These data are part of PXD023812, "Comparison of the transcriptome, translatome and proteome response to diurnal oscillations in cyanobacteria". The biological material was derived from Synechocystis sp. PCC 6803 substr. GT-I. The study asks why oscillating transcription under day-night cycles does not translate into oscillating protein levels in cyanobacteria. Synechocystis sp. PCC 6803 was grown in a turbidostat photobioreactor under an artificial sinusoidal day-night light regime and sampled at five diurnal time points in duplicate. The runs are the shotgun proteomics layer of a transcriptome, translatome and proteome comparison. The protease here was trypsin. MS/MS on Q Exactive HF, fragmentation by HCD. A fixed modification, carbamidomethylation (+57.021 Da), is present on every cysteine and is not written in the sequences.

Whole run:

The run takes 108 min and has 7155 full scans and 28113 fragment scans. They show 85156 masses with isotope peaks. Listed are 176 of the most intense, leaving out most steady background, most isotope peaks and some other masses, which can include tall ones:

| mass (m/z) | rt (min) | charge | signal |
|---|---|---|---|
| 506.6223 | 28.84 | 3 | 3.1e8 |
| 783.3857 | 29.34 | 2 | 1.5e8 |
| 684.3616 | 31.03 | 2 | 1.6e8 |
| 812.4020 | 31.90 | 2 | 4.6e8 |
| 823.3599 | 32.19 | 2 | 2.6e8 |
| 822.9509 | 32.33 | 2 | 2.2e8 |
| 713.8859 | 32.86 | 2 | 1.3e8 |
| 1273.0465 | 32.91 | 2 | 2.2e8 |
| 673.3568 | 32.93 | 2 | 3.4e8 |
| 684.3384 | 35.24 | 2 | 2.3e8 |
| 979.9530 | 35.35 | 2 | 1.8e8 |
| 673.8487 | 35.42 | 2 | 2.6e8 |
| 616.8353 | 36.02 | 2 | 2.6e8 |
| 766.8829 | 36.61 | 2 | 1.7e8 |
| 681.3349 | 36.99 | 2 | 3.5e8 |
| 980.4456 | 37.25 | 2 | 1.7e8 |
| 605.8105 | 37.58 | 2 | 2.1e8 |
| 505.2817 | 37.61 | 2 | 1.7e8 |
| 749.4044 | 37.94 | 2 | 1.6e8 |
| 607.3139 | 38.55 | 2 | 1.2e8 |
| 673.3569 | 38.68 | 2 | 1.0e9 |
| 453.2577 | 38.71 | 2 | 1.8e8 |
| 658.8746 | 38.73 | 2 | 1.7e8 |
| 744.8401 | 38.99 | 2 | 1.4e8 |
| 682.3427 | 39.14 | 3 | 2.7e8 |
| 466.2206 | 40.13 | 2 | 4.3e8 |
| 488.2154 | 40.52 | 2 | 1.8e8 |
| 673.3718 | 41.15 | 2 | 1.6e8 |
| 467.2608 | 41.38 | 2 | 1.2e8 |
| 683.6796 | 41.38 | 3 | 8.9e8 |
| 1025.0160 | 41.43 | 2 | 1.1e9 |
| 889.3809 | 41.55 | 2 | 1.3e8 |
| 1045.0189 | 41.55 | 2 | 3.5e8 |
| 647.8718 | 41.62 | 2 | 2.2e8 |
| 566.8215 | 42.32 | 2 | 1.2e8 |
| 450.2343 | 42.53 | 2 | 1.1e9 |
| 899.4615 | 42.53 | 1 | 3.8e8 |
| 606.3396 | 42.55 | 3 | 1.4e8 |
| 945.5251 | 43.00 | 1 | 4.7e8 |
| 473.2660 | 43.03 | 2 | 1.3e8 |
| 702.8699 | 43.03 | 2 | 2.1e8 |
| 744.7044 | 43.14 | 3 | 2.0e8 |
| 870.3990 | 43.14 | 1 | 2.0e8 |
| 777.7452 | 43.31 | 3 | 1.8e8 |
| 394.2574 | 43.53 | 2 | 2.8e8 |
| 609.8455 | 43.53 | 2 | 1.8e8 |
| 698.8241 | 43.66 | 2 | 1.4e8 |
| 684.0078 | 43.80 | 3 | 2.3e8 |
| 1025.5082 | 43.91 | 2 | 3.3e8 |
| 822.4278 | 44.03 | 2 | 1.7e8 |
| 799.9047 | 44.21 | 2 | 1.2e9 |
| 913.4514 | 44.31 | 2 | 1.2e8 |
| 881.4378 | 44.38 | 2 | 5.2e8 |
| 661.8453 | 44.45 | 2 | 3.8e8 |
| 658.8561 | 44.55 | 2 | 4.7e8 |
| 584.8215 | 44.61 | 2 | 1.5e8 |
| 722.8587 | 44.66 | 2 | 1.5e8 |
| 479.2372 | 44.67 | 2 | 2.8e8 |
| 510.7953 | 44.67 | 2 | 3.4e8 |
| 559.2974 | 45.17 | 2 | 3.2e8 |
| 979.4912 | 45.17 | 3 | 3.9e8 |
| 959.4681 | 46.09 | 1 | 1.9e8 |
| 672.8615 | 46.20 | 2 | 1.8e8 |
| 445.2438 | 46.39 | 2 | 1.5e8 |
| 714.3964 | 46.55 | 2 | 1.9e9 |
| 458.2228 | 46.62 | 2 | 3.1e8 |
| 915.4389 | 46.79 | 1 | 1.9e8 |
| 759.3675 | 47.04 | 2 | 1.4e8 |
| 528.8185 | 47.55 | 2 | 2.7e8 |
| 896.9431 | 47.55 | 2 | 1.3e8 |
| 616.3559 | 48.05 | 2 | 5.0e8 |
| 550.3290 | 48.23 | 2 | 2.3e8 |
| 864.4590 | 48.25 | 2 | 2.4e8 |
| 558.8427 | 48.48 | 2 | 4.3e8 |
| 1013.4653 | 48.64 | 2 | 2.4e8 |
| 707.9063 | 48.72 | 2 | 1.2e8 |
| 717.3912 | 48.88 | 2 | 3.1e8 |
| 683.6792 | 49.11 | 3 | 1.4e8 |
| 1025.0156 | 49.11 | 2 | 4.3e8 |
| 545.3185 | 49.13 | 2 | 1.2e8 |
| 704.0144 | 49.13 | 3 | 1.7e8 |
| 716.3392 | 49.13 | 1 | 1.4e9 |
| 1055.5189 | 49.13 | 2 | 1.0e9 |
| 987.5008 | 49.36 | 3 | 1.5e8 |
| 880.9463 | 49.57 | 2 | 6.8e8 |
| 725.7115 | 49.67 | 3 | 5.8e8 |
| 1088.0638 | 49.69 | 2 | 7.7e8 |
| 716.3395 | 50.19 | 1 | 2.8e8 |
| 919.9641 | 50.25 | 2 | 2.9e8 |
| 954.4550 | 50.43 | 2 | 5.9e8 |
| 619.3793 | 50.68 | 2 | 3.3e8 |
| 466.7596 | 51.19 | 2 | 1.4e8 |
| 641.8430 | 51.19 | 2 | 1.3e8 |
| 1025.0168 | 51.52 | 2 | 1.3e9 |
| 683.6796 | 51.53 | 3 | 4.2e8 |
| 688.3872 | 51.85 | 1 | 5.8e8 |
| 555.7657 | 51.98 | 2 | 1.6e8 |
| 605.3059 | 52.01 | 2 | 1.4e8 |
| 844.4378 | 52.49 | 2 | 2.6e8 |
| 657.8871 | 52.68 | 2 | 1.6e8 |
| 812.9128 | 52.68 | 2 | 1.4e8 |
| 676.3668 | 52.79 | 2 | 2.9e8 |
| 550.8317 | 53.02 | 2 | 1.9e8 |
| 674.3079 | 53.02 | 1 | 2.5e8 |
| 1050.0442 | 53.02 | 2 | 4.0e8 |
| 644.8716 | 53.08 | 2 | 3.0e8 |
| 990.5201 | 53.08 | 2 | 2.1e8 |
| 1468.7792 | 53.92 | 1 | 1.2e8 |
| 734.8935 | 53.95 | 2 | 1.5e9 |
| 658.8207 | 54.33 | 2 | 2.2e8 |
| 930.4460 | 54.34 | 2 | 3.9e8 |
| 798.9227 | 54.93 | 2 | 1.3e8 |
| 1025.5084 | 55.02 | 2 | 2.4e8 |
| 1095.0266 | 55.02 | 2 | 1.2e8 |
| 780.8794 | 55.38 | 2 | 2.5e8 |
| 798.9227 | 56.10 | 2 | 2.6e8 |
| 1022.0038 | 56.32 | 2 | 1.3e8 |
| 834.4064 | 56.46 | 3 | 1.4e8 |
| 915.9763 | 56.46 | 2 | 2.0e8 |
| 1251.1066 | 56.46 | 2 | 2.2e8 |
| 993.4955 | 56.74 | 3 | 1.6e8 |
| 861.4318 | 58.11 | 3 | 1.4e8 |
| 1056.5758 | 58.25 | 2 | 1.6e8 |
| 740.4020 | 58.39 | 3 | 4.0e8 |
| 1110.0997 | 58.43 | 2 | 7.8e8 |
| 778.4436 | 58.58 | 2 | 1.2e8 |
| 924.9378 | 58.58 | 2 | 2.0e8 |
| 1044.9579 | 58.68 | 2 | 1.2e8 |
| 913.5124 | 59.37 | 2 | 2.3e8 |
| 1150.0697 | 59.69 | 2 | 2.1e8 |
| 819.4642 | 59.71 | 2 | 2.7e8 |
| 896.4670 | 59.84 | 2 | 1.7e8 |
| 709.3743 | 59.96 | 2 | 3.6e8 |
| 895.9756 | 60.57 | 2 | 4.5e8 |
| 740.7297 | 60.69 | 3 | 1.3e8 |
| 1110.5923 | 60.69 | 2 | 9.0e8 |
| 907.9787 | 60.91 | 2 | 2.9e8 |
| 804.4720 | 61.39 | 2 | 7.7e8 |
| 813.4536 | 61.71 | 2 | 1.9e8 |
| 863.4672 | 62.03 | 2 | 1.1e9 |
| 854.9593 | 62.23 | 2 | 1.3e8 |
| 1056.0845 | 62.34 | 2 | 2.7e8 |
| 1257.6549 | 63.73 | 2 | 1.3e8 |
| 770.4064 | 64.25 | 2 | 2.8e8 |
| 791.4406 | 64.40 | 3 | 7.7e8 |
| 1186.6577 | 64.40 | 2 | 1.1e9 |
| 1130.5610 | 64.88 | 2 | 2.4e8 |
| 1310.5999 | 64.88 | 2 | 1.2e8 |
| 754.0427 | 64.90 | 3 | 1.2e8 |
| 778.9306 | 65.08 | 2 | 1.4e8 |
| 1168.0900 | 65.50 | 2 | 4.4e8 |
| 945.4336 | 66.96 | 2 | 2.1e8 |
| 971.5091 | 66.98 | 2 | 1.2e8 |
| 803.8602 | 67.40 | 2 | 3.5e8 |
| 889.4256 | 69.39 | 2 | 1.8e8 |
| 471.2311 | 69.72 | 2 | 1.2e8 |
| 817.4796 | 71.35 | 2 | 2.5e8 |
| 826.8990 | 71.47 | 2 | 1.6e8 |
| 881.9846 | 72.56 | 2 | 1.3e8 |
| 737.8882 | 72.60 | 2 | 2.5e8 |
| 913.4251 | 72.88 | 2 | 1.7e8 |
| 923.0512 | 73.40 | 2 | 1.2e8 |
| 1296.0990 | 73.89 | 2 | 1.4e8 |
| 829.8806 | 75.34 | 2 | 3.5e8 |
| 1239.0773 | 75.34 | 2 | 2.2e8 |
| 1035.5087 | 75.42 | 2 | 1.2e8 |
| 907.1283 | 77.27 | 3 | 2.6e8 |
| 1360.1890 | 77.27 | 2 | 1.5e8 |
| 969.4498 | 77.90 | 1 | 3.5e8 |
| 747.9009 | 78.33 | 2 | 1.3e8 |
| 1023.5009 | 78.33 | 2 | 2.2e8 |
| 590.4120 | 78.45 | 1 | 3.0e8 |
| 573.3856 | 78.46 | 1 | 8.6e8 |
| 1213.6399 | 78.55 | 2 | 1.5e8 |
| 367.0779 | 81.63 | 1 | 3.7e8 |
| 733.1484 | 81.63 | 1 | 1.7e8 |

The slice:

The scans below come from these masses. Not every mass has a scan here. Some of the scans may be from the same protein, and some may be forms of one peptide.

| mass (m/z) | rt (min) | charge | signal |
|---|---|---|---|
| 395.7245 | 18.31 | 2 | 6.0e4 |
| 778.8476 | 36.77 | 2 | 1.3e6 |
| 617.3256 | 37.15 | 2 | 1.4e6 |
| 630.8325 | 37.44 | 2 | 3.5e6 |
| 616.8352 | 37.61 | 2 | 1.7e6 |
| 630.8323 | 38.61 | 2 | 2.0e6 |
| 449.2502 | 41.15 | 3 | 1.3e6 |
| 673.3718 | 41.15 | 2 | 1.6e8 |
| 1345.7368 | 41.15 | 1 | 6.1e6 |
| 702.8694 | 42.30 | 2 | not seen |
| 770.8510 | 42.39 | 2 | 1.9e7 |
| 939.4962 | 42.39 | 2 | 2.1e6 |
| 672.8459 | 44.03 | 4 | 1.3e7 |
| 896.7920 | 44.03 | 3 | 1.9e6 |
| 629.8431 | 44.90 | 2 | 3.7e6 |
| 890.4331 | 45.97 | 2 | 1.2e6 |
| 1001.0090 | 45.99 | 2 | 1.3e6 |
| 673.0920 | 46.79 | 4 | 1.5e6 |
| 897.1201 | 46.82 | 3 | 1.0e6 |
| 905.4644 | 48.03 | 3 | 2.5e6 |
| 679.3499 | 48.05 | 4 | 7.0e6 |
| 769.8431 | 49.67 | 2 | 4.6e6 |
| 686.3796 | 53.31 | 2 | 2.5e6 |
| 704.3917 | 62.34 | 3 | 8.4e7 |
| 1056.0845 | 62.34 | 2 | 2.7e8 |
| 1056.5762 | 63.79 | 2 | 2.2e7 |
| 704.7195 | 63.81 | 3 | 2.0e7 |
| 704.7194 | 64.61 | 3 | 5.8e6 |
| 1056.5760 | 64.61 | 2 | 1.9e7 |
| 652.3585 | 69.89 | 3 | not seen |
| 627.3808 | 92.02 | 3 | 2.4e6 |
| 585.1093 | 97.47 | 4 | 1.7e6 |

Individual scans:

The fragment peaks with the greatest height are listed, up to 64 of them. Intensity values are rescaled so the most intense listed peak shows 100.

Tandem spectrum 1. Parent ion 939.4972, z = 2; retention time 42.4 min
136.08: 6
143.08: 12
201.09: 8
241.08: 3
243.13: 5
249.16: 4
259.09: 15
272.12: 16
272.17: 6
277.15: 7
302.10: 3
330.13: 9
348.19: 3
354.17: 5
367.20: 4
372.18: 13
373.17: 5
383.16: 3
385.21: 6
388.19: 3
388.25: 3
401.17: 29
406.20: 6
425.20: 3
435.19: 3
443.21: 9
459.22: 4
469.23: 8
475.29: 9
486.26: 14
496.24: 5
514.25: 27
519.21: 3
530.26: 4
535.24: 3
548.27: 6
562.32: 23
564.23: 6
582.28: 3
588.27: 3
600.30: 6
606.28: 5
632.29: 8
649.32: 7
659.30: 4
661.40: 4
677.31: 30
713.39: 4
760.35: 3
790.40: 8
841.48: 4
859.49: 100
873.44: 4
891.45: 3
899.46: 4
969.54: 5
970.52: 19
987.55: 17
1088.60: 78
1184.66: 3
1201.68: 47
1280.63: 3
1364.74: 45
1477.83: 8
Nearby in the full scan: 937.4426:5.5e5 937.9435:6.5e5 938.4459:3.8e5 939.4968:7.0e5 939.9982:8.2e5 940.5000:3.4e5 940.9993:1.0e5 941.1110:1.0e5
Interpretation: AAEELYITQPTVSSQIK
Probability correct: 99%
From: Rubisco operon transcriptional regulator (rbcR, P73862)
Fragment assignments:
388.25 → y3
475.29 → y4
562.32 → y5
859.49 → y8
987.55 → y9
1088.60 → y10
1201.68 → y11
1364.74 → y12
1477.83 → y13
143.08 → b2
272.12 → b3
401.17 → b4
514.25 → b5
677.31 → b6
790.40 → b7
891.45 → b8
841.48 → y8-H2O
969.54 → y9-H2O
970.52 → y9-NH3
1184.66 → y11-NH3
383.16 → b4-H2O
496.24 → b5-H2O
659.30 → b6-H2O
873.44 → b8-H2O
373.17 → a4
486.26 → a5
649.32 → a6
201.09 → int(AE)
241.08 → int(EE-H2O)
243.13 → int(EL)
249.16 → int(LY-CO)
259.09 → int(EE)
277.15 → int(LY)
330.13 → int(AEE)
354.17 → int(EEL-H2O)
372.18 → int(EEL)
385.21 → int(PTVS)
388.19 → int(ELY-H2O)
406.20 → int(ELY)
443.21 → int(AEEL)
535.24 → int(EELY)
600.30 → int(PTVSSQ)
136.08 → immonium Y

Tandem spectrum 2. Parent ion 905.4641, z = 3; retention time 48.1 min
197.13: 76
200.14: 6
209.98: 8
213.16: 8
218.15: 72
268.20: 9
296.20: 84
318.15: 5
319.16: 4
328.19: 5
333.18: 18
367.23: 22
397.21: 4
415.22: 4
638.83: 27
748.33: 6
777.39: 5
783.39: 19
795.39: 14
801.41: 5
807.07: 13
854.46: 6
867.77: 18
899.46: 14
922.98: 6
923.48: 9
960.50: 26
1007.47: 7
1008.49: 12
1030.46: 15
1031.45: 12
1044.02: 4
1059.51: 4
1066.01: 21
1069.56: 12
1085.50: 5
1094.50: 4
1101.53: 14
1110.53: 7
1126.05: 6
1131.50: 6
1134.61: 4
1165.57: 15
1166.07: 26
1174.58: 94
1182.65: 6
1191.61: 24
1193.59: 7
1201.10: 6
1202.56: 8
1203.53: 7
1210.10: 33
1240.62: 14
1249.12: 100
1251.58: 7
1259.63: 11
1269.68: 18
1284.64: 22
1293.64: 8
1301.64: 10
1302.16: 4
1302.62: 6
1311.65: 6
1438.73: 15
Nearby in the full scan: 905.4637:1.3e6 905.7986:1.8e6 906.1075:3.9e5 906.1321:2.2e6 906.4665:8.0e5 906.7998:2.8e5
Interpretation: [Delta:H(2)C(2)]-LGVAPYNESRPVELRPDFSLDDAK
Probability correct: 85%
From: Phycobilisome 32.1 kDa linker polypeptide, phycocyanin-associated, rod 1 (cpcC1, P73203)
Fragment assignments:
218.15 → y2
333.18 → y3
795.39 → y7
1007.47 → y9
638.83 → y11++
801.41 → y14++
922.98 → y16++
1126.05 → y19++
1174.58 → y20++
1210.10 → y21++
807.07 → y21+++
1259.63 → y22++
197.13 → b2
296.20 → b3
367.23 → b4
1438.73 → b13
854.46 → b15++
960.50 → b17++
1191.61 → b21++
1249.12 → b22++
1284.64 → b23++
200.14 → y2-H2O
1165.57 → y20-H2O++
1166.07 → y20-NH3++
1201.10 → y21-H2O++
1193.59 → b11-NH3
1240.62 → b22-NH3++
268.20 → a3
899.46 → prec-H2O+++
923.48 → y16++ iso1

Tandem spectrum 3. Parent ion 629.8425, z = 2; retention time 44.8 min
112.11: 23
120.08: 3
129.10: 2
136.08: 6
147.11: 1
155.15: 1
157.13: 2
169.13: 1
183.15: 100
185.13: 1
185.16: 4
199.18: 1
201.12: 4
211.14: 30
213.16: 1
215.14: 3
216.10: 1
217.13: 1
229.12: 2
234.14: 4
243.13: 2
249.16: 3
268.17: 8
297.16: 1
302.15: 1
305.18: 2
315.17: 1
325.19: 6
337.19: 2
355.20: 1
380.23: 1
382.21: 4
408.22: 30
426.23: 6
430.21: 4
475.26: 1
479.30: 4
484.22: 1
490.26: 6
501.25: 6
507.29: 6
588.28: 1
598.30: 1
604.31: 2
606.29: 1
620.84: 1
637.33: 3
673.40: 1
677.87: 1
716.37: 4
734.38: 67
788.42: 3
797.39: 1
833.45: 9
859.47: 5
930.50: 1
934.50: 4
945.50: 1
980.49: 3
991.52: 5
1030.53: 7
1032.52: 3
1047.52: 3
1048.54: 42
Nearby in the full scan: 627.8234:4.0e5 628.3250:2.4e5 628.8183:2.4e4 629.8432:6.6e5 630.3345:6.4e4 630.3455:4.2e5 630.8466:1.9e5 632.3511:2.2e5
Interpretation: [Delta:H(2)C(2)]-ALGGTVPFGQASK
Probability correct: 80%
From: Phycobilisome 32.1 kDa linker polypeptide, phycocyanin-associated, rod 1 (cpcC1, P73203), if the peptide is right
Fragment assignments:
147.11 → y1
234.14 → y2
305.18 → y3
490.26 → y5
637.33 → y6
734.38 → y7
833.45 → y8
934.50 → y9
991.52 → y10
1048.54 → y11
211.14 → b2
268.17 → b3
325.19 → b4
426.23 → b5
129.10 → y1-H2O
716.37 → y7-H2O
1030.53 → y11-H2O
408.22 → b5-H2O
507.29 → b6-H2O
183.15 → a2
620.84 → prec-H2O++
201.12 → int(TV)
216.10 → int(GGT)
302.15 → int(PFG)
315.17 → int(GGTV)
355.20 → int(GTVP)
430.21 → int(PFGQ)
501.25 → int(PFGQA)
588.28 → int(PFGQAS)
120.08 → immonium F

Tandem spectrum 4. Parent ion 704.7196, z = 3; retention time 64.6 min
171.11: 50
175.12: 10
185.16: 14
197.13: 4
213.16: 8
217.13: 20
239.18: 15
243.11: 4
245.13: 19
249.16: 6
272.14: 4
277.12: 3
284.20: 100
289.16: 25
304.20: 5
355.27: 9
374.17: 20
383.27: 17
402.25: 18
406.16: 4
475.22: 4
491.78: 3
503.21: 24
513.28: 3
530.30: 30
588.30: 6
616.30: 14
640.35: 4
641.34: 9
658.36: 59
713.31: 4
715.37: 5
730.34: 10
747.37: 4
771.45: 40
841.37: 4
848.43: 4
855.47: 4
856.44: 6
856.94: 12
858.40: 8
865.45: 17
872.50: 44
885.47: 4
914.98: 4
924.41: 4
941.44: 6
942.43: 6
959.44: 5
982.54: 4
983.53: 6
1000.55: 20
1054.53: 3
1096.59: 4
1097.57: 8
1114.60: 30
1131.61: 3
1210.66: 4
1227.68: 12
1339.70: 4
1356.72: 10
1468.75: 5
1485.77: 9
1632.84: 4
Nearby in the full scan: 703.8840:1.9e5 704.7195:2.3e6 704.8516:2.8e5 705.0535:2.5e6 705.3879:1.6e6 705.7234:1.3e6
Interpretation: AVIVPFEQ[Deamidated]LNQTLQQINR
Probability correct: 99%
From: Phycobilisome 32.1 kDa linker polypeptide, phycocyanin-associated, rod 1 (cpcC1, P73203)
Fragment assignments:
175.12 → y1
289.16 → y2
402.25 → y3
530.30 → y4
658.36 → y5
771.45 → y6
872.50 → y7
1000.55 → y8
1114.60 → y9
1227.68 → y10
1356.72 → y11
1485.77 → y12
1632.84 → y13
865.45 → y14++
914.98 → y15++
171.11 → b2
284.20 → b3
383.27 → b4
885.47 → b8
272.14 → y2-NH3
513.28 → y4-NH3
641.34 → y5-NH3
855.47 → y7-NH3
982.54 → y8-H2O
983.53 → y8-NH3
491.78 → y8-H2O++
1096.59 → y9-H2O
1097.57 → y9-NH3
1210.66 → y10-NH3
1339.70 → y11-NH3
1468.75 → y12-NH3
856.44 → y14-H2O++
856.94 → y14-NH3++
355.27 → a4
185.16 → int(VI-CO)
197.13 → int(VP)
213.16 → int(VI)
217.13 → int(PF-CO)
243.11 → int(NQ)
245.13 → int(PF)
277.12 → int(FE)
374.17 → int(PFE)
406.16 → int(FEQ[Deamidated])
503.21 → int(PFEQ[Deamidated])
616.30 → int(PFEQ[Deamidated]L)
730.34 → int(PFEQ[Deamidated]LN)

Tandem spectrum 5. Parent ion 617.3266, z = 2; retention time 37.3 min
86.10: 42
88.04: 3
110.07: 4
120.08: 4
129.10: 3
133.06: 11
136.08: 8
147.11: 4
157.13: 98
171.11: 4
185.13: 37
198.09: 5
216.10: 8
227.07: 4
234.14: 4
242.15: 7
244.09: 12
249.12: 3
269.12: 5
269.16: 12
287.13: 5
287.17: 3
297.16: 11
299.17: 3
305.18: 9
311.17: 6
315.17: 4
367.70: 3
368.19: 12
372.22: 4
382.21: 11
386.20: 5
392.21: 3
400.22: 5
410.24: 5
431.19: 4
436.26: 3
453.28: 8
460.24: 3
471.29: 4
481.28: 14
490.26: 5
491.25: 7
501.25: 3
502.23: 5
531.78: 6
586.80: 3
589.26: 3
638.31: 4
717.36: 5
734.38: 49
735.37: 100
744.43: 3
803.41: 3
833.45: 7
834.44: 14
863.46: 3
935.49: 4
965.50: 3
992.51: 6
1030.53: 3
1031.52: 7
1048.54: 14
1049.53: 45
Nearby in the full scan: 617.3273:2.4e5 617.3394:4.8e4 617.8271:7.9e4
Interpretation: ALGGTVPFGQ[Deamidated]ASK
Probability correct: 95%
From: Phycobilisome 32.1 kDa linker polypeptide, phycocyanin-associated, rod 1 (cpcC1, P73203)
Fragment assignments:
147.11 → y1
234.14 → y2
305.18 → y3
491.25 → y5
638.31 → y6
735.37 → y7
368.19 → y7++
834.44 → y8
935.49 → y9
992.51 → y10
1049.53 → y11
185.13 → b2
242.15 → b3
299.17 → b4
400.22 → b5
129.10 → y1-H2O
287.17 → y3-H2O
717.36 → y7-H2O
1031.52 → y11-H2O
382.21 → b5-H2O
481.28 → b6-H2O
157.13 → a2
372.22 → a5
171.11 → int(LG)
198.09 → int(GGT-H2O)
216.10 → int(GGT)
315.17 → int(GGTV)
431.19 → int(PFGQ[Deamidated])
502.23 → int(PFGQ[Deamidated]A)
589.26 → int(PFGQ[Deamidated]AS)
86.10 → immonium L/I
120.08 → immonium F

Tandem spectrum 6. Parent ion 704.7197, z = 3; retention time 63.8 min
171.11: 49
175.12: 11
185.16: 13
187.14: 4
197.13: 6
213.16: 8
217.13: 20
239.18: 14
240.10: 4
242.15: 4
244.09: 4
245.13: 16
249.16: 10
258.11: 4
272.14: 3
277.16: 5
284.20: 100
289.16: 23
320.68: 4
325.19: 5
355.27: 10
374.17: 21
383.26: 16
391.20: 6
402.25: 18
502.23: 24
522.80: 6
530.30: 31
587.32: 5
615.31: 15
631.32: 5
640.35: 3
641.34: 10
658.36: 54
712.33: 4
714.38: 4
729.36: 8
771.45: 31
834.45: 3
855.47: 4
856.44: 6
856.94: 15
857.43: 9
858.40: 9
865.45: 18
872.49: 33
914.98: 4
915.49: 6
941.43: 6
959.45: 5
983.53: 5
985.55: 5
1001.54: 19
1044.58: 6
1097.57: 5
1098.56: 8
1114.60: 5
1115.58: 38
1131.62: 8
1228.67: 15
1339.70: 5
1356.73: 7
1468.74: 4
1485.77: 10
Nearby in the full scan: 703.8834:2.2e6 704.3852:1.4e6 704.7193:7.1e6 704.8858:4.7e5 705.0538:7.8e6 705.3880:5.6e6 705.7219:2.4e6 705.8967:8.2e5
The same precursor as scan 4. A modification may sit on another residue here, which would move the fragments between the two sites. The peaks in common include scan 4's y4, y5, y6, y7, y11, y12, y14++ and y15++.
Interpretation: AVIVPFEQLNQ[Deamidated]TLQQINR
Probability correct: 85%
Competing matches: AVIVPFEQLN[Deamidated]QTLQQINR - 10%
From: Phycobilisome 32.1 kDa linker polypeptide, phycocyanin-associated, rod 1 (cpcC1, P73203)
Fragment assignments under the best match:
175.12 → y1
289.16 → y2
402.25 → y3
530.30 → y4
658.36 → y5
771.45 → y6
872.49 → y7
1001.54 → y8
1115.58 → y9
1228.67 → y10
1356.73 → y11
1485.77 → y12
865.45 → y14++
914.98 → y15++
171.11 → b2
284.20 → b3
383.26 → b4
272.14 → y2-NH3
641.34 → y5-NH3
855.47 → y7-NH3
983.53 → y8-H2O
1097.57 → y9-H2O
1098.56 → y9-NH3
1339.70 → y11-NH3
1468.74 → y12-NH3
856.44 → y14-H2O++
856.94 → y14-NH3++
355.27 → a4
185.16 → int(VI-CO)
197.13 → int(VP)
213.16 → int(VI)
217.13 → int(PF-CO)
240.10 → int(EQ-H2O)
242.15 → int(QL)
244.09 → int(NQ[Deamidated])
245.13 → int(PF)
258.11 → int(EQ)
374.17 → int(PFE)
502.23 → int(PFEQ)
615.31 → int(PFEQL)
729.36 → int(PFEQLN)
915.49 → y15++ iso1

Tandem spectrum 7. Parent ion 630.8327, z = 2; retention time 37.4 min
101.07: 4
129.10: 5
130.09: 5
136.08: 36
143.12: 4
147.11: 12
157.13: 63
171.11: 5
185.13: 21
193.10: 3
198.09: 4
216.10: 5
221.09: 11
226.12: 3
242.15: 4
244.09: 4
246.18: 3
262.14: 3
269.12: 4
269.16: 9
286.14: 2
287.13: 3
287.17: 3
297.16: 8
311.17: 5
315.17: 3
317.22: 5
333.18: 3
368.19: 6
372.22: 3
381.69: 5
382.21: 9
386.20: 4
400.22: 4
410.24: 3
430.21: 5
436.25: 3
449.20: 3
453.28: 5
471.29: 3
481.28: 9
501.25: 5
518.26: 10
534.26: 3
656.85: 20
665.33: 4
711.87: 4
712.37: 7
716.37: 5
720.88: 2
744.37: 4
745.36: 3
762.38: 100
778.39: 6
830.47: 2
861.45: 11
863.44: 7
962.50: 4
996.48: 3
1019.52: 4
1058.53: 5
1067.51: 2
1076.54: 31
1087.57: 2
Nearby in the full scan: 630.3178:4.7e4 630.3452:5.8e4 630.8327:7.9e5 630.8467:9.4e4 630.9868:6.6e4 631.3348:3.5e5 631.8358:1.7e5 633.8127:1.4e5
Against scan 5, this peptide measures about 27.01 Da heavier. Recurring here: scan 5's b2, b3, b5 and y1. Shifted by that mass, divided by the ion's charge: scan 5's y5 to 518.26, y6 to 665.33, y7 to 762.38, y7++ to 381.69, y8 to 861.45.
Interpretation: ALGGTVPFGQAS[Formyl]K
Probability correct: 90%
From: Phycobilisome 32.1 kDa linker polypeptide, phycocyanin-associated, rod 1 (cpcC1, P73203)
Fragment assignments:
147.11 → y1
262.14 → y2
333.18 → y3
518.26 → y5
665.33 → y6
762.38 → y7
381.69 → y7++
861.45 → y8
962.50 → y9
1019.52 → y10
1076.54 → y11
185.13 → b2
242.15 → b3
400.22 → b5
129.10 → y1-H2O
130.09 → y1-NH3
315.17 → y3-H2O
744.37 → y7-H2O
745.36 → y7-NH3
1058.53 → y11-H2O
382.21 → b5-H2O
481.28 → b6-H2O
157.13 → a2
372.22 → a5
143.12 → int(LG-CO)
171.11 → int(LG)
198.09 → int(GGT-H2O)
216.10 → int(GGT)
430.21 → int(PFGQ)
501.25 → int(PFGQA)
101.07 → immonium Q

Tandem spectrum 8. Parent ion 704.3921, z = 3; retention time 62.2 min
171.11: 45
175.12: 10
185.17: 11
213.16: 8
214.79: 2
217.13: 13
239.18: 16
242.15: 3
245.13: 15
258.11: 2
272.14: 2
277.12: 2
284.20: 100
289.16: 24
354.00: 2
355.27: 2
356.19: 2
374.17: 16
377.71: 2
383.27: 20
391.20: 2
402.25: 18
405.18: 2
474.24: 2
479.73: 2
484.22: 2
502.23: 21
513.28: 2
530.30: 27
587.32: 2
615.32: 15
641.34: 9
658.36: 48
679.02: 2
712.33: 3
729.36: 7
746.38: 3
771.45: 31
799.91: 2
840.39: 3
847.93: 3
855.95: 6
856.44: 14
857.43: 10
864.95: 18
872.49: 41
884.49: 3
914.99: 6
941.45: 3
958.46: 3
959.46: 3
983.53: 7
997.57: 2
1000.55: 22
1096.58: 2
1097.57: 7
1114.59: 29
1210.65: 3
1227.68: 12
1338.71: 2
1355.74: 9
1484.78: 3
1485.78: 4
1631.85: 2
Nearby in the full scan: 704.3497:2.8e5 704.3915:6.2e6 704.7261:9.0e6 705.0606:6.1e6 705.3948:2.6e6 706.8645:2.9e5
Compared with scan 4, the neutral mass is about 0.98 Da lighter. Recurring here: that scan's y3, y4, y5, y6, y7, y8, y9 and y10. Moved by the same mass, divided by the ion's charge: scan 4's b8 to 884.49, y11 to 1355.74, y12 to 1484.78, y13 to 1631.85, y14++ to 864.95.
Interpretation: AVIVPFEQLNQTLQQINR
Probability correct: 99%
From: Phycobilisome 32.1 kDa linker polypeptide, phycocyanin-associated, rod 1 (cpcC1, P73203)
Fragment assignments:
175.12 → y1
289.16 → y2
402.25 → y3
530.30 → y4
658.36 → y5
771.45 → y6
872.49 → y7
1000.55 → y8
1114.59 → y9
1227.68 → y10
1355.74 → y11
1484.78 → y12
1631.85 → y13
864.95 → y14++
171.11 → b2
284.20 → b3
383.27 → b4
884.49 → b8
997.57 → b9
272.14 → y2-NH3
513.28 → y4-NH3
641.34 → y5-NH3
377.71 → y6-NH3++
983.53 → y8-NH3
1096.58 → y9-H2O
1097.57 → y9-NH3
1210.65 → y10-NH3
1338.71 → y11-NH3
855.95 → y14-H2O++
856.44 → y14-NH3++
355.27 → a4
185.17 → int(VI-CO)
213.16 → int(VI)
217.13 → int(PF-CO)
242.15 → int(QL)
245.13 → int(PF)
258.11 → int(EQ)
277.12 → int(FE)
356.19 → int(QLN)
374.17 → int(PFE)
405.18 → int(FEQ)
502.23 → int(PFEQ)
615.32 → int(PFEQL)
729.36 → int(PFEQLN)
1485.78 → y12 iso1

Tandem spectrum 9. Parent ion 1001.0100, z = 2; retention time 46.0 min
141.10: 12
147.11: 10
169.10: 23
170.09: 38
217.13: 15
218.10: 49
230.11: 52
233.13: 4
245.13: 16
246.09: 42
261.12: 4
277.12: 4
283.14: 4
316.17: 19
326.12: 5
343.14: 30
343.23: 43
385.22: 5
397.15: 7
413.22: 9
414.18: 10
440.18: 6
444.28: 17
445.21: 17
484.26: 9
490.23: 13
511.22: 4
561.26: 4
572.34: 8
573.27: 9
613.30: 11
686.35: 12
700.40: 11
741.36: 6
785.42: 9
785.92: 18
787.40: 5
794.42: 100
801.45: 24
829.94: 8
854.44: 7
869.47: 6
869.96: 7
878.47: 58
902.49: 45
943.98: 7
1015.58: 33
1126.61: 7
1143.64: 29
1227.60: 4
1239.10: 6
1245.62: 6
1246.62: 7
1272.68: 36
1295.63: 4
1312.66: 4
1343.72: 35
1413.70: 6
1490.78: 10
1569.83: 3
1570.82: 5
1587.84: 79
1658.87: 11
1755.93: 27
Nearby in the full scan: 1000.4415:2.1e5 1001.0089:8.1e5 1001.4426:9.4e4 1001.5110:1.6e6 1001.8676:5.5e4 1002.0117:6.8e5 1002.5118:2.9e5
Interpretation: NMPAPFAEQLTTQQTPVK
Probability correct: 99%
From: Rubisco operon transcriptional regulator (rbcR, P73862)
Fragment assignments:
147.11 → y1
343.23 → y3
444.28 → y4
572.34 → y5
700.40 → y6
801.45 → y7
902.49 → y8
1015.58 → y9
1143.64 → y10
1272.68 → y11
1343.72 → y12
1490.78 → y13
1587.84 → y14
794.42 → y14++
1658.87 → y15
829.94 → y15++
1755.93 → y16
878.47 → y16++
943.98 → y17++
246.09 → b2
343.14 → b3
414.18 → b4
1126.61 → y10-NH3
1569.83 → y14-H2O
1570.82 → y14-NH3
785.42 → y14-H2O++
785.92 → y14-NH3++
869.47 → y16-H2O++
869.96 → y16-NH3++
326.12 → b3-NH3
397.15 → b4-NH3
218.10 → a2
141.10 → int(PA-CO)
169.10 → int(PA)
217.13 → int(PF-CO)
230.11 → int(TQ)
245.13 → int(PF)
316.17 → int(APF)
413.22 → int(PAPF)
445.21 → int(PFAE)
484.26 → int(PAPFA)
573.27 → int(PFAEQ)
613.30 → int(PAPFAE)
686.35 → int(PFAEQL)

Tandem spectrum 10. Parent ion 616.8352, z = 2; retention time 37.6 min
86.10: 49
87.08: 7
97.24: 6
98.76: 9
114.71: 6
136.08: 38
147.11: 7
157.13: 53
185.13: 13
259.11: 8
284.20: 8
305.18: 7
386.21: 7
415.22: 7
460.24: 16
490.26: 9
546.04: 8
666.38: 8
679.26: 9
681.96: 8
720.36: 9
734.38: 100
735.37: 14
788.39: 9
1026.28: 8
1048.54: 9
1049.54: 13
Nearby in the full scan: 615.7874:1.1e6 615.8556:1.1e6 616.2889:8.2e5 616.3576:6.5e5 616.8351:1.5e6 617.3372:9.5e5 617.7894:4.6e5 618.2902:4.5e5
Relative to scan 5, the neutral mass is about 0.98 Da lighter. Shared peaks include scan 5's b2, y1 and y3. Moved by the same mass: scan 5's y5 to 490.26, y7 to 734.38, y11 to 1048.54.
Interpretation: ALGGTVPFGQASK
Probability correct: 90%
From: Phycobilisome 32.1 kDa linker polypeptide, phycocyanin-associated, rod 1 (cpcC1, P73203)
Fragment assignments:
147.11 → y1
305.18 → y3
490.26 → y5
734.38 → y7
1048.54 → y11
185.13 → b2
157.13 → a2
86.10 → immonium L/I

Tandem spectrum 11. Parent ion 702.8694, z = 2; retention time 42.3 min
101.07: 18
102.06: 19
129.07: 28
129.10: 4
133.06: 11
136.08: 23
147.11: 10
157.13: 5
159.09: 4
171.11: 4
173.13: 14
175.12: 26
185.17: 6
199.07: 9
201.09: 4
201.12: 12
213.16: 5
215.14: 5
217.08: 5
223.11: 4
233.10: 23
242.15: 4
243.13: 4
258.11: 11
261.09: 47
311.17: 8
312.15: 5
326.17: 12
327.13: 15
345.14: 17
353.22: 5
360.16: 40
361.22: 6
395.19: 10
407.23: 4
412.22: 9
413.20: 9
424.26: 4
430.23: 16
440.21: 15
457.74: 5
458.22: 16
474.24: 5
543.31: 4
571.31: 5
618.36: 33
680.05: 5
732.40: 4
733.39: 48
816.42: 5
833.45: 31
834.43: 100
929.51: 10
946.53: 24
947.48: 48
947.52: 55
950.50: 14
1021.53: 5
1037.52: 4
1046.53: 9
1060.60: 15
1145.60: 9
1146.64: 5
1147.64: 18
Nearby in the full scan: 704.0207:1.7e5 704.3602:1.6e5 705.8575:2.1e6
Interpretation: GAESLLTN[Deamidated]GSISVR
Probability correct: 99%
From: Phycobilisome 32.1 kDa linker polypeptide, phycocyanin-associated, rod 1 (cpcC1, P73203)
Fragment assignments:
175.12 → y1
361.22 → y3
618.36 → y6
733.39 → y7
834.43 → y8
947.52 → y9
1060.60 → y10
1147.64 → y11
129.07 → b2
258.11 → b3
345.14 → b4
458.22 → b5
571.31 → b6
816.42 → y8-H2O
929.51 → y9-H2O
327.13 → b4-H2O
440.21 → b5-H2O
101.07 → a2
430.23 → a5
543.31 → a6
173.13 → int(SL-CO)
199.07 → int(ES-H2O)
201.09 → int(AE)
201.12 → int(SL)
215.14 → int(LT)
217.08 → int(ES)
102.06 → immonium E

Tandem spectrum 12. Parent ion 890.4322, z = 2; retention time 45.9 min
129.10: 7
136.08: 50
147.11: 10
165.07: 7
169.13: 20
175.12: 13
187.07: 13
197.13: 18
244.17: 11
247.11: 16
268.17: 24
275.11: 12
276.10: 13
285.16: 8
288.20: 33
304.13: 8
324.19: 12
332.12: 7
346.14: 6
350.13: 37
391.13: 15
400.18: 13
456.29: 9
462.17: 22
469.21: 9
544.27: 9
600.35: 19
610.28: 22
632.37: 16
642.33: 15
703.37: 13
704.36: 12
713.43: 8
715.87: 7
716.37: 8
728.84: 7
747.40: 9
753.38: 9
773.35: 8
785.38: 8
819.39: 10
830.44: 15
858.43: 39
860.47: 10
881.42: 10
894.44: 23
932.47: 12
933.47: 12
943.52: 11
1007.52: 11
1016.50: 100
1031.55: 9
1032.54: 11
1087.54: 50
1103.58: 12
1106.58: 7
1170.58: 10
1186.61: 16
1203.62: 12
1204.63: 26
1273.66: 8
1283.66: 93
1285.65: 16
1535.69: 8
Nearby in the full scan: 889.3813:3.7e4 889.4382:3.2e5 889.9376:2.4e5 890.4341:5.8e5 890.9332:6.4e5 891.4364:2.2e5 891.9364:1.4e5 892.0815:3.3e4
Interpretation: [Gln->pyro-Glu]-QVLGNDYIM[Oxidation]DSERLK
Probability correct: 99%
From: Phycobilisome 32.1 kDa linker polypeptide, phycocyanin-associated, rod 1 (cpcC1, P73203)
Fragment assignments:
147.11 → y1
632.37 → y5
747.40 → y6
894.44 → y7
1007.52 → y8
1170.58 → y9
728.84 → y12++
785.38 → y13++
324.19 → b3
610.28 → b6
773.35 → b7
129.10 → y1-H2O
830.44 → y7-CH4SO
943.52 → y8-CH4SO
1106.58 → y9-CH4SO
753.38 → y13-CH4SO++
858.43 → prec-CH4SO++
881.42 → prec-H2O++
136.08 → immonium Y

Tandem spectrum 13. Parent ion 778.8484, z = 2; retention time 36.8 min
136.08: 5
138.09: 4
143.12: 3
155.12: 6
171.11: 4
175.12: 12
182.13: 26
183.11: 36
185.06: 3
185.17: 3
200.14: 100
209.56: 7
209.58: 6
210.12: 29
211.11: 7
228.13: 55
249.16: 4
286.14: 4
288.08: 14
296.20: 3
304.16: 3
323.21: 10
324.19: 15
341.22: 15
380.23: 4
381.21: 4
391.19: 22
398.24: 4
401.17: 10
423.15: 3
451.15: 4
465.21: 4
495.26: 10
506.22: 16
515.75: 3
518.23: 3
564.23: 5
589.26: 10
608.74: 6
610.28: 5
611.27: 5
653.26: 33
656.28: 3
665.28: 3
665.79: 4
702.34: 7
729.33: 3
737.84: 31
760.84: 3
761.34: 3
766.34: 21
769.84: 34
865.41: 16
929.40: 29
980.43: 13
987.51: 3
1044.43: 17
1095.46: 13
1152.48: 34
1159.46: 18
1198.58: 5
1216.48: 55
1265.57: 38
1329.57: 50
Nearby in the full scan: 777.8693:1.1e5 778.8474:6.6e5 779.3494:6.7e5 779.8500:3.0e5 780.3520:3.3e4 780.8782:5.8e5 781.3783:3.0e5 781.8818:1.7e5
Interpretation: QVLGN[Deamidated]DYIM[Oxidation]DSER
Probability correct: 99%
From: Phycobilisome 32.1 kDa linker polypeptide, phycocyanin-associated, rod 1 (cpcC1, P73203)
Fragment assignments:
175.12 → y1
304.16 → y2
391.19 → y3
506.22 → y4
653.26 → y5
766.34 → y6
929.40 → y7
465.21 → y7++
1044.43 → y8
1159.46 → y9
1216.48 → y10
608.74 → y10++
1329.57 → y11
665.28 → y11++
228.13 → b2
341.22 → b3
398.24 → b4
589.26 → y5-CH4SO
702.34 → y6-CH4SO
865.41 → y7-CH4SO
980.43 → y8-CH4SO
1095.46 → y9-CH4SO
1152.48 → y10-CH4SO
1265.57 → y11-CH4SO
656.28 → y11-H2O++
210.12 → b2-H2O
211.11 → b2-NH3
323.21 → b3-H2O
324.19 → b3-NH3
380.23 → b4-H2O
381.21 → b4-NH3
495.26 → b5-H2O
610.28 → b6-H2O
611.27 → b6-NH3
200.14 → a2
769.84 → prec-H2O++
143.12 → int(LG-CO)
171.11 → int(LG)
286.14 → int(LGN[Deamidated])
288.08 → int(GN[Deamidated]D)
401.17 → int(LGN[Deamidated]D)
451.15 → int(GN[Deamidated]DY)
136.08 → immonium Y
665.79 → y11++ iso1

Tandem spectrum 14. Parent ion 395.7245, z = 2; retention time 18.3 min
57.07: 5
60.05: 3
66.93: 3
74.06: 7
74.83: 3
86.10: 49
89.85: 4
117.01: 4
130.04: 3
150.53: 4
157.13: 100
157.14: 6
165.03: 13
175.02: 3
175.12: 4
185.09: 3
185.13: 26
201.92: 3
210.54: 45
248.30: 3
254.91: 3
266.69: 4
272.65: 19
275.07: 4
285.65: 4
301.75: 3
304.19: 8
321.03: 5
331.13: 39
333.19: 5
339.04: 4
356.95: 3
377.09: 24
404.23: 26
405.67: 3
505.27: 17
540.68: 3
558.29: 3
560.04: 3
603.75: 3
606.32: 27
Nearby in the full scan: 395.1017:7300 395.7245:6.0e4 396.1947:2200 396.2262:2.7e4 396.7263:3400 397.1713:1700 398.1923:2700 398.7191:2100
Interpretation: AITTAASR
Probability correct: 99%
From: Phycobilisome 32.1 kDa linker polypeptide, phycocyanin-associated, rod 1 (cpcC1, P73203)
Fragment assignments:
175.12 → y1
333.19 → y3
404.23 → y4
505.27 → y5
606.32 → y6
185.13 → b2
157.13 → a2
60.05 → immonium S
74.06 → immonium T
86.10 → immonium L/I

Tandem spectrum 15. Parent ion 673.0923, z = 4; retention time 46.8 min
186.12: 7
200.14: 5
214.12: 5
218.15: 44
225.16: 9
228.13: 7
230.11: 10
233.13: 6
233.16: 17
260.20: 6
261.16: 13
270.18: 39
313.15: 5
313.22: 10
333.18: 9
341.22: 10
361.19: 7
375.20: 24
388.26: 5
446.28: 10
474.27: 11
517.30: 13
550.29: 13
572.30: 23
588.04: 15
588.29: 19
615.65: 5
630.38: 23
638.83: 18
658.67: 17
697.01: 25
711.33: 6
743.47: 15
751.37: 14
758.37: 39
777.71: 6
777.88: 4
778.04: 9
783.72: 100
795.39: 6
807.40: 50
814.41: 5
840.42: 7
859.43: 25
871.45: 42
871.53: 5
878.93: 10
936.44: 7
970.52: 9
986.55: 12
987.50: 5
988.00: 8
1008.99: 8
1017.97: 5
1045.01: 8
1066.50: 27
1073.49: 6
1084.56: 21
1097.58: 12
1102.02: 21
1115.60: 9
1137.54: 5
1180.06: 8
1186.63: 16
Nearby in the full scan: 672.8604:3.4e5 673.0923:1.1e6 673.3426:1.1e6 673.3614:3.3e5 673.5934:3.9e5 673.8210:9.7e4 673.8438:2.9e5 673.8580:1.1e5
Against scan 2, the neutral mass is about 25.03 Da lighter. Recurring here: scan 2's y2, y3, y7 and y11++.
Interpretation: LGVAPYN[Deamidated]ESRPVELRPDFSLDDAK
Probability correct: 90%
From: Phycobilisome 32.1 kDa linker polypeptide, phycocyanin-associated, rod 1 (cpcC1, P73203)
Fragment assignments:
218.15 → y2
333.18 → y3
795.39 → y7
638.83 → y11++
615.65 → y16+++
987.50 → y17++
658.67 → y17+++
1045.01 → y18++
697.01 → y18+++
751.37 → y19+++
783.72 → y20+++
807.40 → y21+++
840.42 → y22+++
859.43 → y23+++
270.18 → b3
341.22 → b4
200.14 → y2-H2O
313.22 → a4
228.13 → int(GVA)
988.00 → y17++ iso1

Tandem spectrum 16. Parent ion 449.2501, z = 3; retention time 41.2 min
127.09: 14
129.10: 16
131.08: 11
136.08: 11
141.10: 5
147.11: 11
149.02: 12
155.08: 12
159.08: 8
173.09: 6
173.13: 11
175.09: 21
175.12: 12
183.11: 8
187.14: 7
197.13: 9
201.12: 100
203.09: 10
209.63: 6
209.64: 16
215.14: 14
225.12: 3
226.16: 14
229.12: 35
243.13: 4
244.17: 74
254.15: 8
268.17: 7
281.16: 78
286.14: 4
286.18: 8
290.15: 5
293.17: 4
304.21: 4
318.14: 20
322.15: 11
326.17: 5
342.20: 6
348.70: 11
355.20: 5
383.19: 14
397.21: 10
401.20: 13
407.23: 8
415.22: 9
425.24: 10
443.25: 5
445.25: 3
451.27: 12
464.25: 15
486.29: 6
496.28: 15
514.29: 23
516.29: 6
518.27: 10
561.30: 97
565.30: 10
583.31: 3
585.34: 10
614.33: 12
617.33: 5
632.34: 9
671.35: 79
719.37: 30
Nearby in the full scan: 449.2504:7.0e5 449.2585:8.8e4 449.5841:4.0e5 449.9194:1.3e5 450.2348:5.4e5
Interpretation: VEITAISAPGYPK
Probability correct: 99%
From: Phycobilisome 32.1 kDa linker polypeptide, phycocyanin-associated, rod 1 (cpcC1, P73203)
Fragment assignments:
147.11 → y1
244.17 → y2
407.23 → y3
464.25 → y4
561.30 → y5
281.16 → y5++
632.34 → y6
719.37 → y7
229.12 → b2
342.20 → b3
443.25 → b4
514.29 → b5
129.10 → y1-H2O
226.16 → y2-H2O
425.24 → b4-H2O
496.28 → b5-H2O
201.12 → a2
486.29 → a5
127.09 → int(PG-CO)
131.08 → int(SA-CO)
155.08 → int(PG)
159.08 → int(SA)
173.09 → int(TA)
187.14 → int(IT-CO)
197.13 → int(IT-H2O)
215.14 → int(IT)
225.12 → int(EI-H2O)
243.13 → int(EI)
268.17 → int(ITA-H2O)
286.18 → int(ITA)
318.14 → int(PGY)
415.22 → int(EITA)
136.08 → immonium Y

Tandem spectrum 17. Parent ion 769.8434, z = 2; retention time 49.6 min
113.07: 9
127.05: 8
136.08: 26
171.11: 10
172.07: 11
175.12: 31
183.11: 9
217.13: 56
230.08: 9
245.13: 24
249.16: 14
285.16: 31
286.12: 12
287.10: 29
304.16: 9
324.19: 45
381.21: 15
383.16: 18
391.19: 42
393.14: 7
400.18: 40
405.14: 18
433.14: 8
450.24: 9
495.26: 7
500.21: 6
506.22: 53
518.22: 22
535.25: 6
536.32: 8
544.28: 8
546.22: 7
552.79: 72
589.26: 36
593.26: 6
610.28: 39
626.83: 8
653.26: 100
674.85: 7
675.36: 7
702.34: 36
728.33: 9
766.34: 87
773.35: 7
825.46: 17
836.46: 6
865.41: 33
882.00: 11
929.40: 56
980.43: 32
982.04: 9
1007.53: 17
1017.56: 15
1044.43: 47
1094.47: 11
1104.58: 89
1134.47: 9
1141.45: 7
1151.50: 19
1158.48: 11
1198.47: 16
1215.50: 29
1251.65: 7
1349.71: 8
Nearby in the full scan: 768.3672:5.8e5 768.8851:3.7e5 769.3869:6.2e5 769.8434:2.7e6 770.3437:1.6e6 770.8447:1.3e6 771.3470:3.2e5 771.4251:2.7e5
Compared with scan 12, this peptide measures about 241.18 Da lighter. Shared peaks include scan 12's b3, b6 and b7. Moved by the same mass: that scan's y5 to 391.19 (y3 here), y6 to 506.22 (y4 here), y7 to 653.26 (y5 here), y8 to 766.34 (y6 here), y9 to 929.40 (y7 here).
Interpretation: [Gln->pyro-Glu]-QVLGNDYIM[Oxidation]DSER
Probability correct: 99%
From: Phycobilisome 32.1 kDa linker polypeptide, phycocyanin-associated, rod 1 (cpcC1, P73203)
Fragment assignments:
175.12 → y1
304.16 → y2
391.19 → y3
506.22 → y4
653.26 → y5
766.34 → y6
929.40 → y7
1044.43 → y8
1158.48 → y9
1215.50 → y10
324.19 → b3
381.21 → b4
495.26 → b5
610.28 → b6
773.35 → b7
589.26 → y5-CH4SO
702.34 → y6-CH4SO
865.41 → y7-CH4SO
980.43 → y8-CH4SO
1094.47 → y9-CH4SO
1141.45 → y9-NH3
1151.50 → y10-CH4SO
1198.47 → y10-NH3
593.26 → b6-NH3
183.11 → a2
171.11 → int(LG)
172.07 → int(GN)
230.08 → int(ND)
285.16 → int(LGN)
287.10 → int(GND)
393.14 → int(NDY)
400.18 → int(LGND)
136.08 → immonium Y

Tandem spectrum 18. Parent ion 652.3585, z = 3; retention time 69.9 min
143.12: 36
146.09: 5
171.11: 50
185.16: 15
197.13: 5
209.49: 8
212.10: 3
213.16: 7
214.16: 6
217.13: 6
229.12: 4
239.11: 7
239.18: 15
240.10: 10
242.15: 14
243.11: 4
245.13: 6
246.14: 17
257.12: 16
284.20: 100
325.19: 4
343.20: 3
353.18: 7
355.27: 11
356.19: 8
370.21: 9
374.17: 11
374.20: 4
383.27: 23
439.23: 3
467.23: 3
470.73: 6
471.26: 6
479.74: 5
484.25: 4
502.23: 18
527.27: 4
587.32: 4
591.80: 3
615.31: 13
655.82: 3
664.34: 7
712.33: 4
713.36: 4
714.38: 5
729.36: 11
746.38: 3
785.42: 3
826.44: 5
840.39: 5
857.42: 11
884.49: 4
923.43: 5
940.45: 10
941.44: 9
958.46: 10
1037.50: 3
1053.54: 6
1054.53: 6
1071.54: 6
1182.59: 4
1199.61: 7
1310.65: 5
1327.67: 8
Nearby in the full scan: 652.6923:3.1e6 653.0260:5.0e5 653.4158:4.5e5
Compared with scan 8, the neutral mass is about 156.10 Da lighter. Shared peaks include that scan's b2, b3, b4 and b8. Shifted by that mass: scan 8's y3 to 246.14 (y2 here), y4 to 374.20 (y3 here).
Interpretation: AVIVPFEQLNQTLQQIN
Probability correct: 90%
From: Phycobilisome 32.1 kDa linker polypeptide, phycocyanin-associated, rod 1 (cpcC1, P73203)
Fragment assignments:
246.14 → y2
374.20 → y3
171.11 → b2
284.20 → b3
383.27 → b4
884.49 → b8
229.12 → y2-NH3
356.19 → y3-H2O
484.25 → y4-H2O
826.44 → y7-H2O
143.12 → a2
355.27 → a4
185.16 → int(VI-CO)
197.13 → int(VP)
213.16 → int(VI)
214.16 → int(QL-CO)
217.13 → int(PF-CO)
242.15 → int(QL)
243.11 → int(NQ)
245.13 → int(PF)
257.12 → int(QQ)
325.19 → int(QTL-H2O)
343.20 → int(QTL)
370.21 → int(LQQ)
374.17 → int(PFE)
471.26 → int(QTLQ)
502.23 → int(PFEQ)
615.31 → int(PFEQL)
729.36 → int(PFEQLN)

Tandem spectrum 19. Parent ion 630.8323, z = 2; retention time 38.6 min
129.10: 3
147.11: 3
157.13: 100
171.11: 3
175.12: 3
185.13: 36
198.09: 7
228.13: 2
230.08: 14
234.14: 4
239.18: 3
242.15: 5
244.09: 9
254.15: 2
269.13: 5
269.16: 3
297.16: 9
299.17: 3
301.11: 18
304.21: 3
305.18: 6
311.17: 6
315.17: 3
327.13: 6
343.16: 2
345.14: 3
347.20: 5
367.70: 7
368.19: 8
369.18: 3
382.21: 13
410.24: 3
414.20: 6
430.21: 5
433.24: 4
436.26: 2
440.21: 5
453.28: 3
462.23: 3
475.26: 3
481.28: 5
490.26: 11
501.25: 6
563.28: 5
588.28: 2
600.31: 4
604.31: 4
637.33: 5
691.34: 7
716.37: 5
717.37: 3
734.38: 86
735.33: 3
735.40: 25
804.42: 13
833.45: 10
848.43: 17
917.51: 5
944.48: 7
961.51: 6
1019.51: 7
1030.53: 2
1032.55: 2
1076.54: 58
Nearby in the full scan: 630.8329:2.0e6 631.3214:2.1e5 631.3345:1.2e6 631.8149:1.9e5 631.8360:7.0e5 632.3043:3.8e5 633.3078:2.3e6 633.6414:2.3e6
The same precursor as scan 7. A modification may sit on another residue here, which would move the fragments between the two sites. Shared peaks include scan 7's b2, b3, y1, y10 and y11.
Interpretation: ALGGT[Formyl]VPFGQASK
Probability correct: 85%
From: Phycobilisome 32.1 kDa linker polypeptide, phycocyanin-associated, rod 1 (cpcC1, P73203)
Fragment assignments:
147.11 → y1
234.14 → y2
305.18 → y3
433.24 → y4
490.26 → y5
637.33 → y6
734.38 → y7
367.70 → y7++
833.45 → y8
1019.51 → y10
1076.54 → y11
185.13 → b2
242.15 → b3
299.17 → b4
129.10 → y1-H2O
716.37 → y7-H2O
944.48 → y9-H2O
157.13 → a2
171.11 → int(LG)
228.13 → int(LGG)
244.09 → int(GGT[Formyl])
343.16 → int(GGT[Formyl]V)
430.21 → int(PFGQ)
501.25 → int(PFGQA)
588.28 → int(PFGQAS)

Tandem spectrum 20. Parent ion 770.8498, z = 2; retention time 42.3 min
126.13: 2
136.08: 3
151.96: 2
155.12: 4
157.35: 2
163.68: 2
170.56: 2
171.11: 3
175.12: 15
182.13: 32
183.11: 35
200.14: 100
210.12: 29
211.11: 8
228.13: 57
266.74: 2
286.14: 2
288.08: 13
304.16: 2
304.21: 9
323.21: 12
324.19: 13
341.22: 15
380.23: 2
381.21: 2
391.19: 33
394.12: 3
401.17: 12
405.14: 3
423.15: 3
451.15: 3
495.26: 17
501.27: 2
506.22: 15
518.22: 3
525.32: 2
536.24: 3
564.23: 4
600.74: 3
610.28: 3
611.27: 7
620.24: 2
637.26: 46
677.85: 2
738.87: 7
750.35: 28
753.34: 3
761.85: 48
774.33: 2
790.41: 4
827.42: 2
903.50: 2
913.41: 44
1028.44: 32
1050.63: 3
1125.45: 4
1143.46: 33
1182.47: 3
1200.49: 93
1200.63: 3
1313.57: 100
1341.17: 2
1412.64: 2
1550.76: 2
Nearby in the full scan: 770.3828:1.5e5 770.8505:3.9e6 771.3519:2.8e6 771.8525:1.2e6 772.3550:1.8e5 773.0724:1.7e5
Against scan 13, this peptide measures about 16.00 Da lighter. The peaks in common include that scan's b2, b3, y1, y2, y3 and y4. Moved by the same mass: that scan's y5 to 637.26, y6 to 750.35, y7 to 913.41, y8 to 1028.44, y9 to 1143.46.
Interpretation: QVLGN[Deamidated]DYIMDSER
Probability correct: 99%
From: Phycobilisome 32.1 kDa linker polypeptide, phycocyanin-associated, rod 1 (cpcC1, P73203)
Fragment assignments:
175.12 → y1
304.16 → y2
391.19 → y3
506.22 → y4
637.26 → y5
750.35 → y6
913.41 → y7
1028.44 → y8
1143.46 → y9
1200.49 → y10
1313.57 → y11
1412.64 → y12
228.13 → b2
341.22 → b3
620.24 → y5-NH3
1125.45 → y9-H2O
1182.47 → y10-H2O
210.12 → b2-H2O
211.11 → b2-NH3
323.21 → b3-H2O
324.19 → b3-NH3
380.23 → b4-H2O
381.21 → b4-NH3
495.26 → b5-H2O
610.28 → b6-H2O
611.27 → b6-NH3
774.33 → b7-NH3
200.14 → a2
761.85 → prec-H2O++
171.11 → int(LG)
286.14 → int(LGN[Deamidated])
288.08 → int(GN[Deamidated]D)
394.12 → int(N[Deamidated]DY)
401.17 → int(LGN[Deamidated]D)
451.15 → int(GN[Deamidated]DY)
136.08 → immonium Y

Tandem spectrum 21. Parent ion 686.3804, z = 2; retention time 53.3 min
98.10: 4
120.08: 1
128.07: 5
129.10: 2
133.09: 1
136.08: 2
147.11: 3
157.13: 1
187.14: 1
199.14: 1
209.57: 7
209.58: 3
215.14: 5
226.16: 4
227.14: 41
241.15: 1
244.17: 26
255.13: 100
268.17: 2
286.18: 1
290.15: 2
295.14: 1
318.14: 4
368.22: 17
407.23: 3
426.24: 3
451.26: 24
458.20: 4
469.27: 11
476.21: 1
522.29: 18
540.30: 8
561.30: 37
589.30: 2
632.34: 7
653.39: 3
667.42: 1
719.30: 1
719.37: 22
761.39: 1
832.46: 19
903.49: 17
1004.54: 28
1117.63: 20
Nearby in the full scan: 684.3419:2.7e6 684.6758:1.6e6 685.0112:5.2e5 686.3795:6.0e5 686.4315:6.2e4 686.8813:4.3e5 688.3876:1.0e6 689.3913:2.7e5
Compared with scan 16, this peptide measures about 26.02 Da heavier. The peaks in common include scan 16's y1, y2, y3, y5, y6 and y7. Shifted by that mass: scan 16's b2 to 255.13, b3 to 368.22, b4 to 469.27, b5 to 540.30.
Interpretation: [Delta:H(2)C(2)]-VEITAISAPGYPK
Probability correct: 85%
From: Phycobilisome 32.1 kDa linker polypeptide, phycocyanin-associated, rod 1 (cpcC1, P73203)
Fragment assignments:
147.11 → y1
244.17 → y2
407.23 → y3
561.30 → y5
632.34 → y6
719.37 → y7
832.46 → y8
903.49 → y9
1004.54 → y10
1117.63 → y11
255.13 → b2
368.22 → b3
469.27 → b4
540.30 → b5
653.39 → b6
129.10 → y1-H2O
226.16 → y2-H2O
451.26 → b4-H2O
522.29 → b5-H2O
98.10 → a1
227.14 → a2
187.14 → int(IT-CO)
215.14 → int(IT)
268.17 → int(ITA-H2O)
286.18 → int(ITA)
318.14 → int(PGY)
136.08 → immonium Y

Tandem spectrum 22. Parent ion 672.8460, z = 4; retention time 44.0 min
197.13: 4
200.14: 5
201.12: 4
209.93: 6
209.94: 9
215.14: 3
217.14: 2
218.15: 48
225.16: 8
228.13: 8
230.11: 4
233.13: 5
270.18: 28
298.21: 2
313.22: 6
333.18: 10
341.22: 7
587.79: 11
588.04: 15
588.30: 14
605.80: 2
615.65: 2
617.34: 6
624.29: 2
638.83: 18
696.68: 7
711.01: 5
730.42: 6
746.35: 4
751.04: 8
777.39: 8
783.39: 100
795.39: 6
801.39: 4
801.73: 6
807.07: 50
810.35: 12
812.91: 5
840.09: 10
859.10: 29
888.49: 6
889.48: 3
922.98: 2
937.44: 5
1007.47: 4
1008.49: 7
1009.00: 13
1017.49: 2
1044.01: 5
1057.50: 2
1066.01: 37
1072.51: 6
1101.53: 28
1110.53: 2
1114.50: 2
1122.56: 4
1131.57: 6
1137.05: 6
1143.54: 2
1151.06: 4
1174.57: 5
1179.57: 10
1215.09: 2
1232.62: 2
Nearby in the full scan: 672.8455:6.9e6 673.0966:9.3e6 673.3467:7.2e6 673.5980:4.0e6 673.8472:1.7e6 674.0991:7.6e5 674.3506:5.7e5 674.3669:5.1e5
Against scan 15, the neutral mass is about 0.99 Da lighter. Shared peaks include that scan's b3, b4, y2, y3, y7, y11++ and y16+++. Shifted by that mass, divided by the ion's charge: that scan's y18+++ to 696.68, y19+++ to 751.04, y20+++ to 783.39, y21+++ to 807.07, y22+++ to 840.09.
Interpretation: LGVAPYNESRPVELRPDFSLDDAK
Probability correct: 99%
From: Phycobilisome 32.1 kDa linker polypeptide, phycocyanin-associated, rod 1 (cpcC1, P73203)
Fragment assignments:
218.15 → y2
333.18 → y3
795.39 → y7
1007.47 → y9
638.83 → y11++
922.98 → y16++
615.65 → y16+++
696.68 → y18+++
751.04 → y19+++
1174.57 → y20++
783.39 → y20+++
807.07 → y21+++
840.09 → y22+++
859.10 → y23+++
270.18 → b3
341.22 → b4
200.14 → y2-H2O
201.12 → y2-NH3
313.22 → a4
197.13 → int(PV)
228.13 → int(GVA)

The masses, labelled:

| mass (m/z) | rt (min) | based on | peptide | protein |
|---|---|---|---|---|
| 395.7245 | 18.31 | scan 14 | AITTAASR | cpcC1 |
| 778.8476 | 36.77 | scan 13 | QVLGN[Deamidated]DYIM[Oxidation]DSER | cpcC1 |
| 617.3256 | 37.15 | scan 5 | ALGGTVPFGQ[Deamidated]ASK | cpcC1 |
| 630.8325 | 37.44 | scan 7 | ALGGTVPFGQAS[Formyl]K | cpcC1 |
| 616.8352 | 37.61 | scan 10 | ALGGTVPFGQASK | cpcC1 |
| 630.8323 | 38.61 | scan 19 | ALGGT[Formyl]VPFGQASK | cpcC1 |
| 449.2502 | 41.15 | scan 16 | VEITAISAPGYPK | cpcC1 |
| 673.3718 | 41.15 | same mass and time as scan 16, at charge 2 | VEITAISAPGYPK | cpcC1 |
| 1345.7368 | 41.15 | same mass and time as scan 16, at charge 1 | VEITAISAPGYPK | cpcC1 |
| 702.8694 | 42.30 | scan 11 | GAESLLTN[Deamidated]GSISVR | cpcC1 |
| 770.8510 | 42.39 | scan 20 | QVLGN[Deamidated]DYIMDSER | cpcC1 |
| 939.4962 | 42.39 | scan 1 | AAEELYITQPTVSSQIK | rbcR |
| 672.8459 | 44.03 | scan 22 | LGVAPYNESRPVELRPDFSLDDAK | cpcC1 |
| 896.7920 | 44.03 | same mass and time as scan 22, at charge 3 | LGVAPYNESRPVELRPDFSLDDAK | cpcC1 |
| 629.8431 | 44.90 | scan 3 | [Delta:H(2)C(2)]-ALGGTVPFGQASK (uncertain) | cpcC1, if the peptide is right |
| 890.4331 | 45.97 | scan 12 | [Gln->pyro-Glu]-QVLGNDYIM[Oxidation]DSERLK | cpcC1 |
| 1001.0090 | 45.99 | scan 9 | NMPAPFAEQLTTQQTPVK | rbcR |
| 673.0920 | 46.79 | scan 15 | LGVAPYN[Deamidated]ESRPVELRPDFSLDDAK | cpcC1 |
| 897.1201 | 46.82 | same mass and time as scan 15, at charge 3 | LGVAPYN[Deamidated]ESRPVELRPDFSLDDAK | cpcC1 |
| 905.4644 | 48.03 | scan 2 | [Delta:H(2)C(2)]-LGVAPYNESRPVELRPDFSLDDAK | cpcC1 |
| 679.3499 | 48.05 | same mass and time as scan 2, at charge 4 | [Delta:H(2)C(2)]-LGVAPYNESRPVELRPDFSLDDAK | cpcC1 |
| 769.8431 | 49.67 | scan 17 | [Gln->pyro-Glu]-QVLGNDYIM[Oxidation]DSER | cpcC1 |
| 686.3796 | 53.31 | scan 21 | [Delta:H(2)C(2)]-VEITAISAPGYPK | cpcC1 |
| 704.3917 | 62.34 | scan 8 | AVIVPFEQLNQTLQQINR | cpcC1 |
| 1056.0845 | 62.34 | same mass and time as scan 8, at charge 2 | AVIVPFEQLNQTLQQINR | cpcC1 |
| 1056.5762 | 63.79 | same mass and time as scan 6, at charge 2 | AVIVPFEQLNQ[Deamidated]TLQQINR (site uncertain) | cpcC1 |
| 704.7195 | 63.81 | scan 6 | AVIVPFEQLNQ[Deamidated]TLQQINR (site uncertain) | cpcC1 |
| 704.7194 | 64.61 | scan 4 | AVIVPFEQ[Deamidated]LNQTLQQINR | cpcC1 |
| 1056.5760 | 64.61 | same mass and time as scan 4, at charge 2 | AVIVPFEQ[Deamidated]LNQTLQQINR | cpcC1 |
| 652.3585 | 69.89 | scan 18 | AVIVPFEQLNQTLQQIN | cpcC1 |
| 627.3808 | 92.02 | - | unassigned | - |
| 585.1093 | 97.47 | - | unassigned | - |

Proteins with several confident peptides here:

- Scans 1 and 9: 2 peptides of Rubisco operon transcriptional regulator (rbcR, P73862). These scans cover residues 23-39 and 296-313 of its 316 residues.
- Scans 2, 4, 5, 6, 7, 8, 10, 11, 12, 13, 14, 15, 16, 17, 18, 19, 20, 21 and 22: 9 peptides of Phycobilisome 32.1 kDa linker polypeptide, phycocyanin-associated, rod 1 (cpcC1, P73203). These scans cover residues 2-33, 42-70, 225-237, 241-253 and 260-277 of its 291 residues. Scan 3 may belong here too.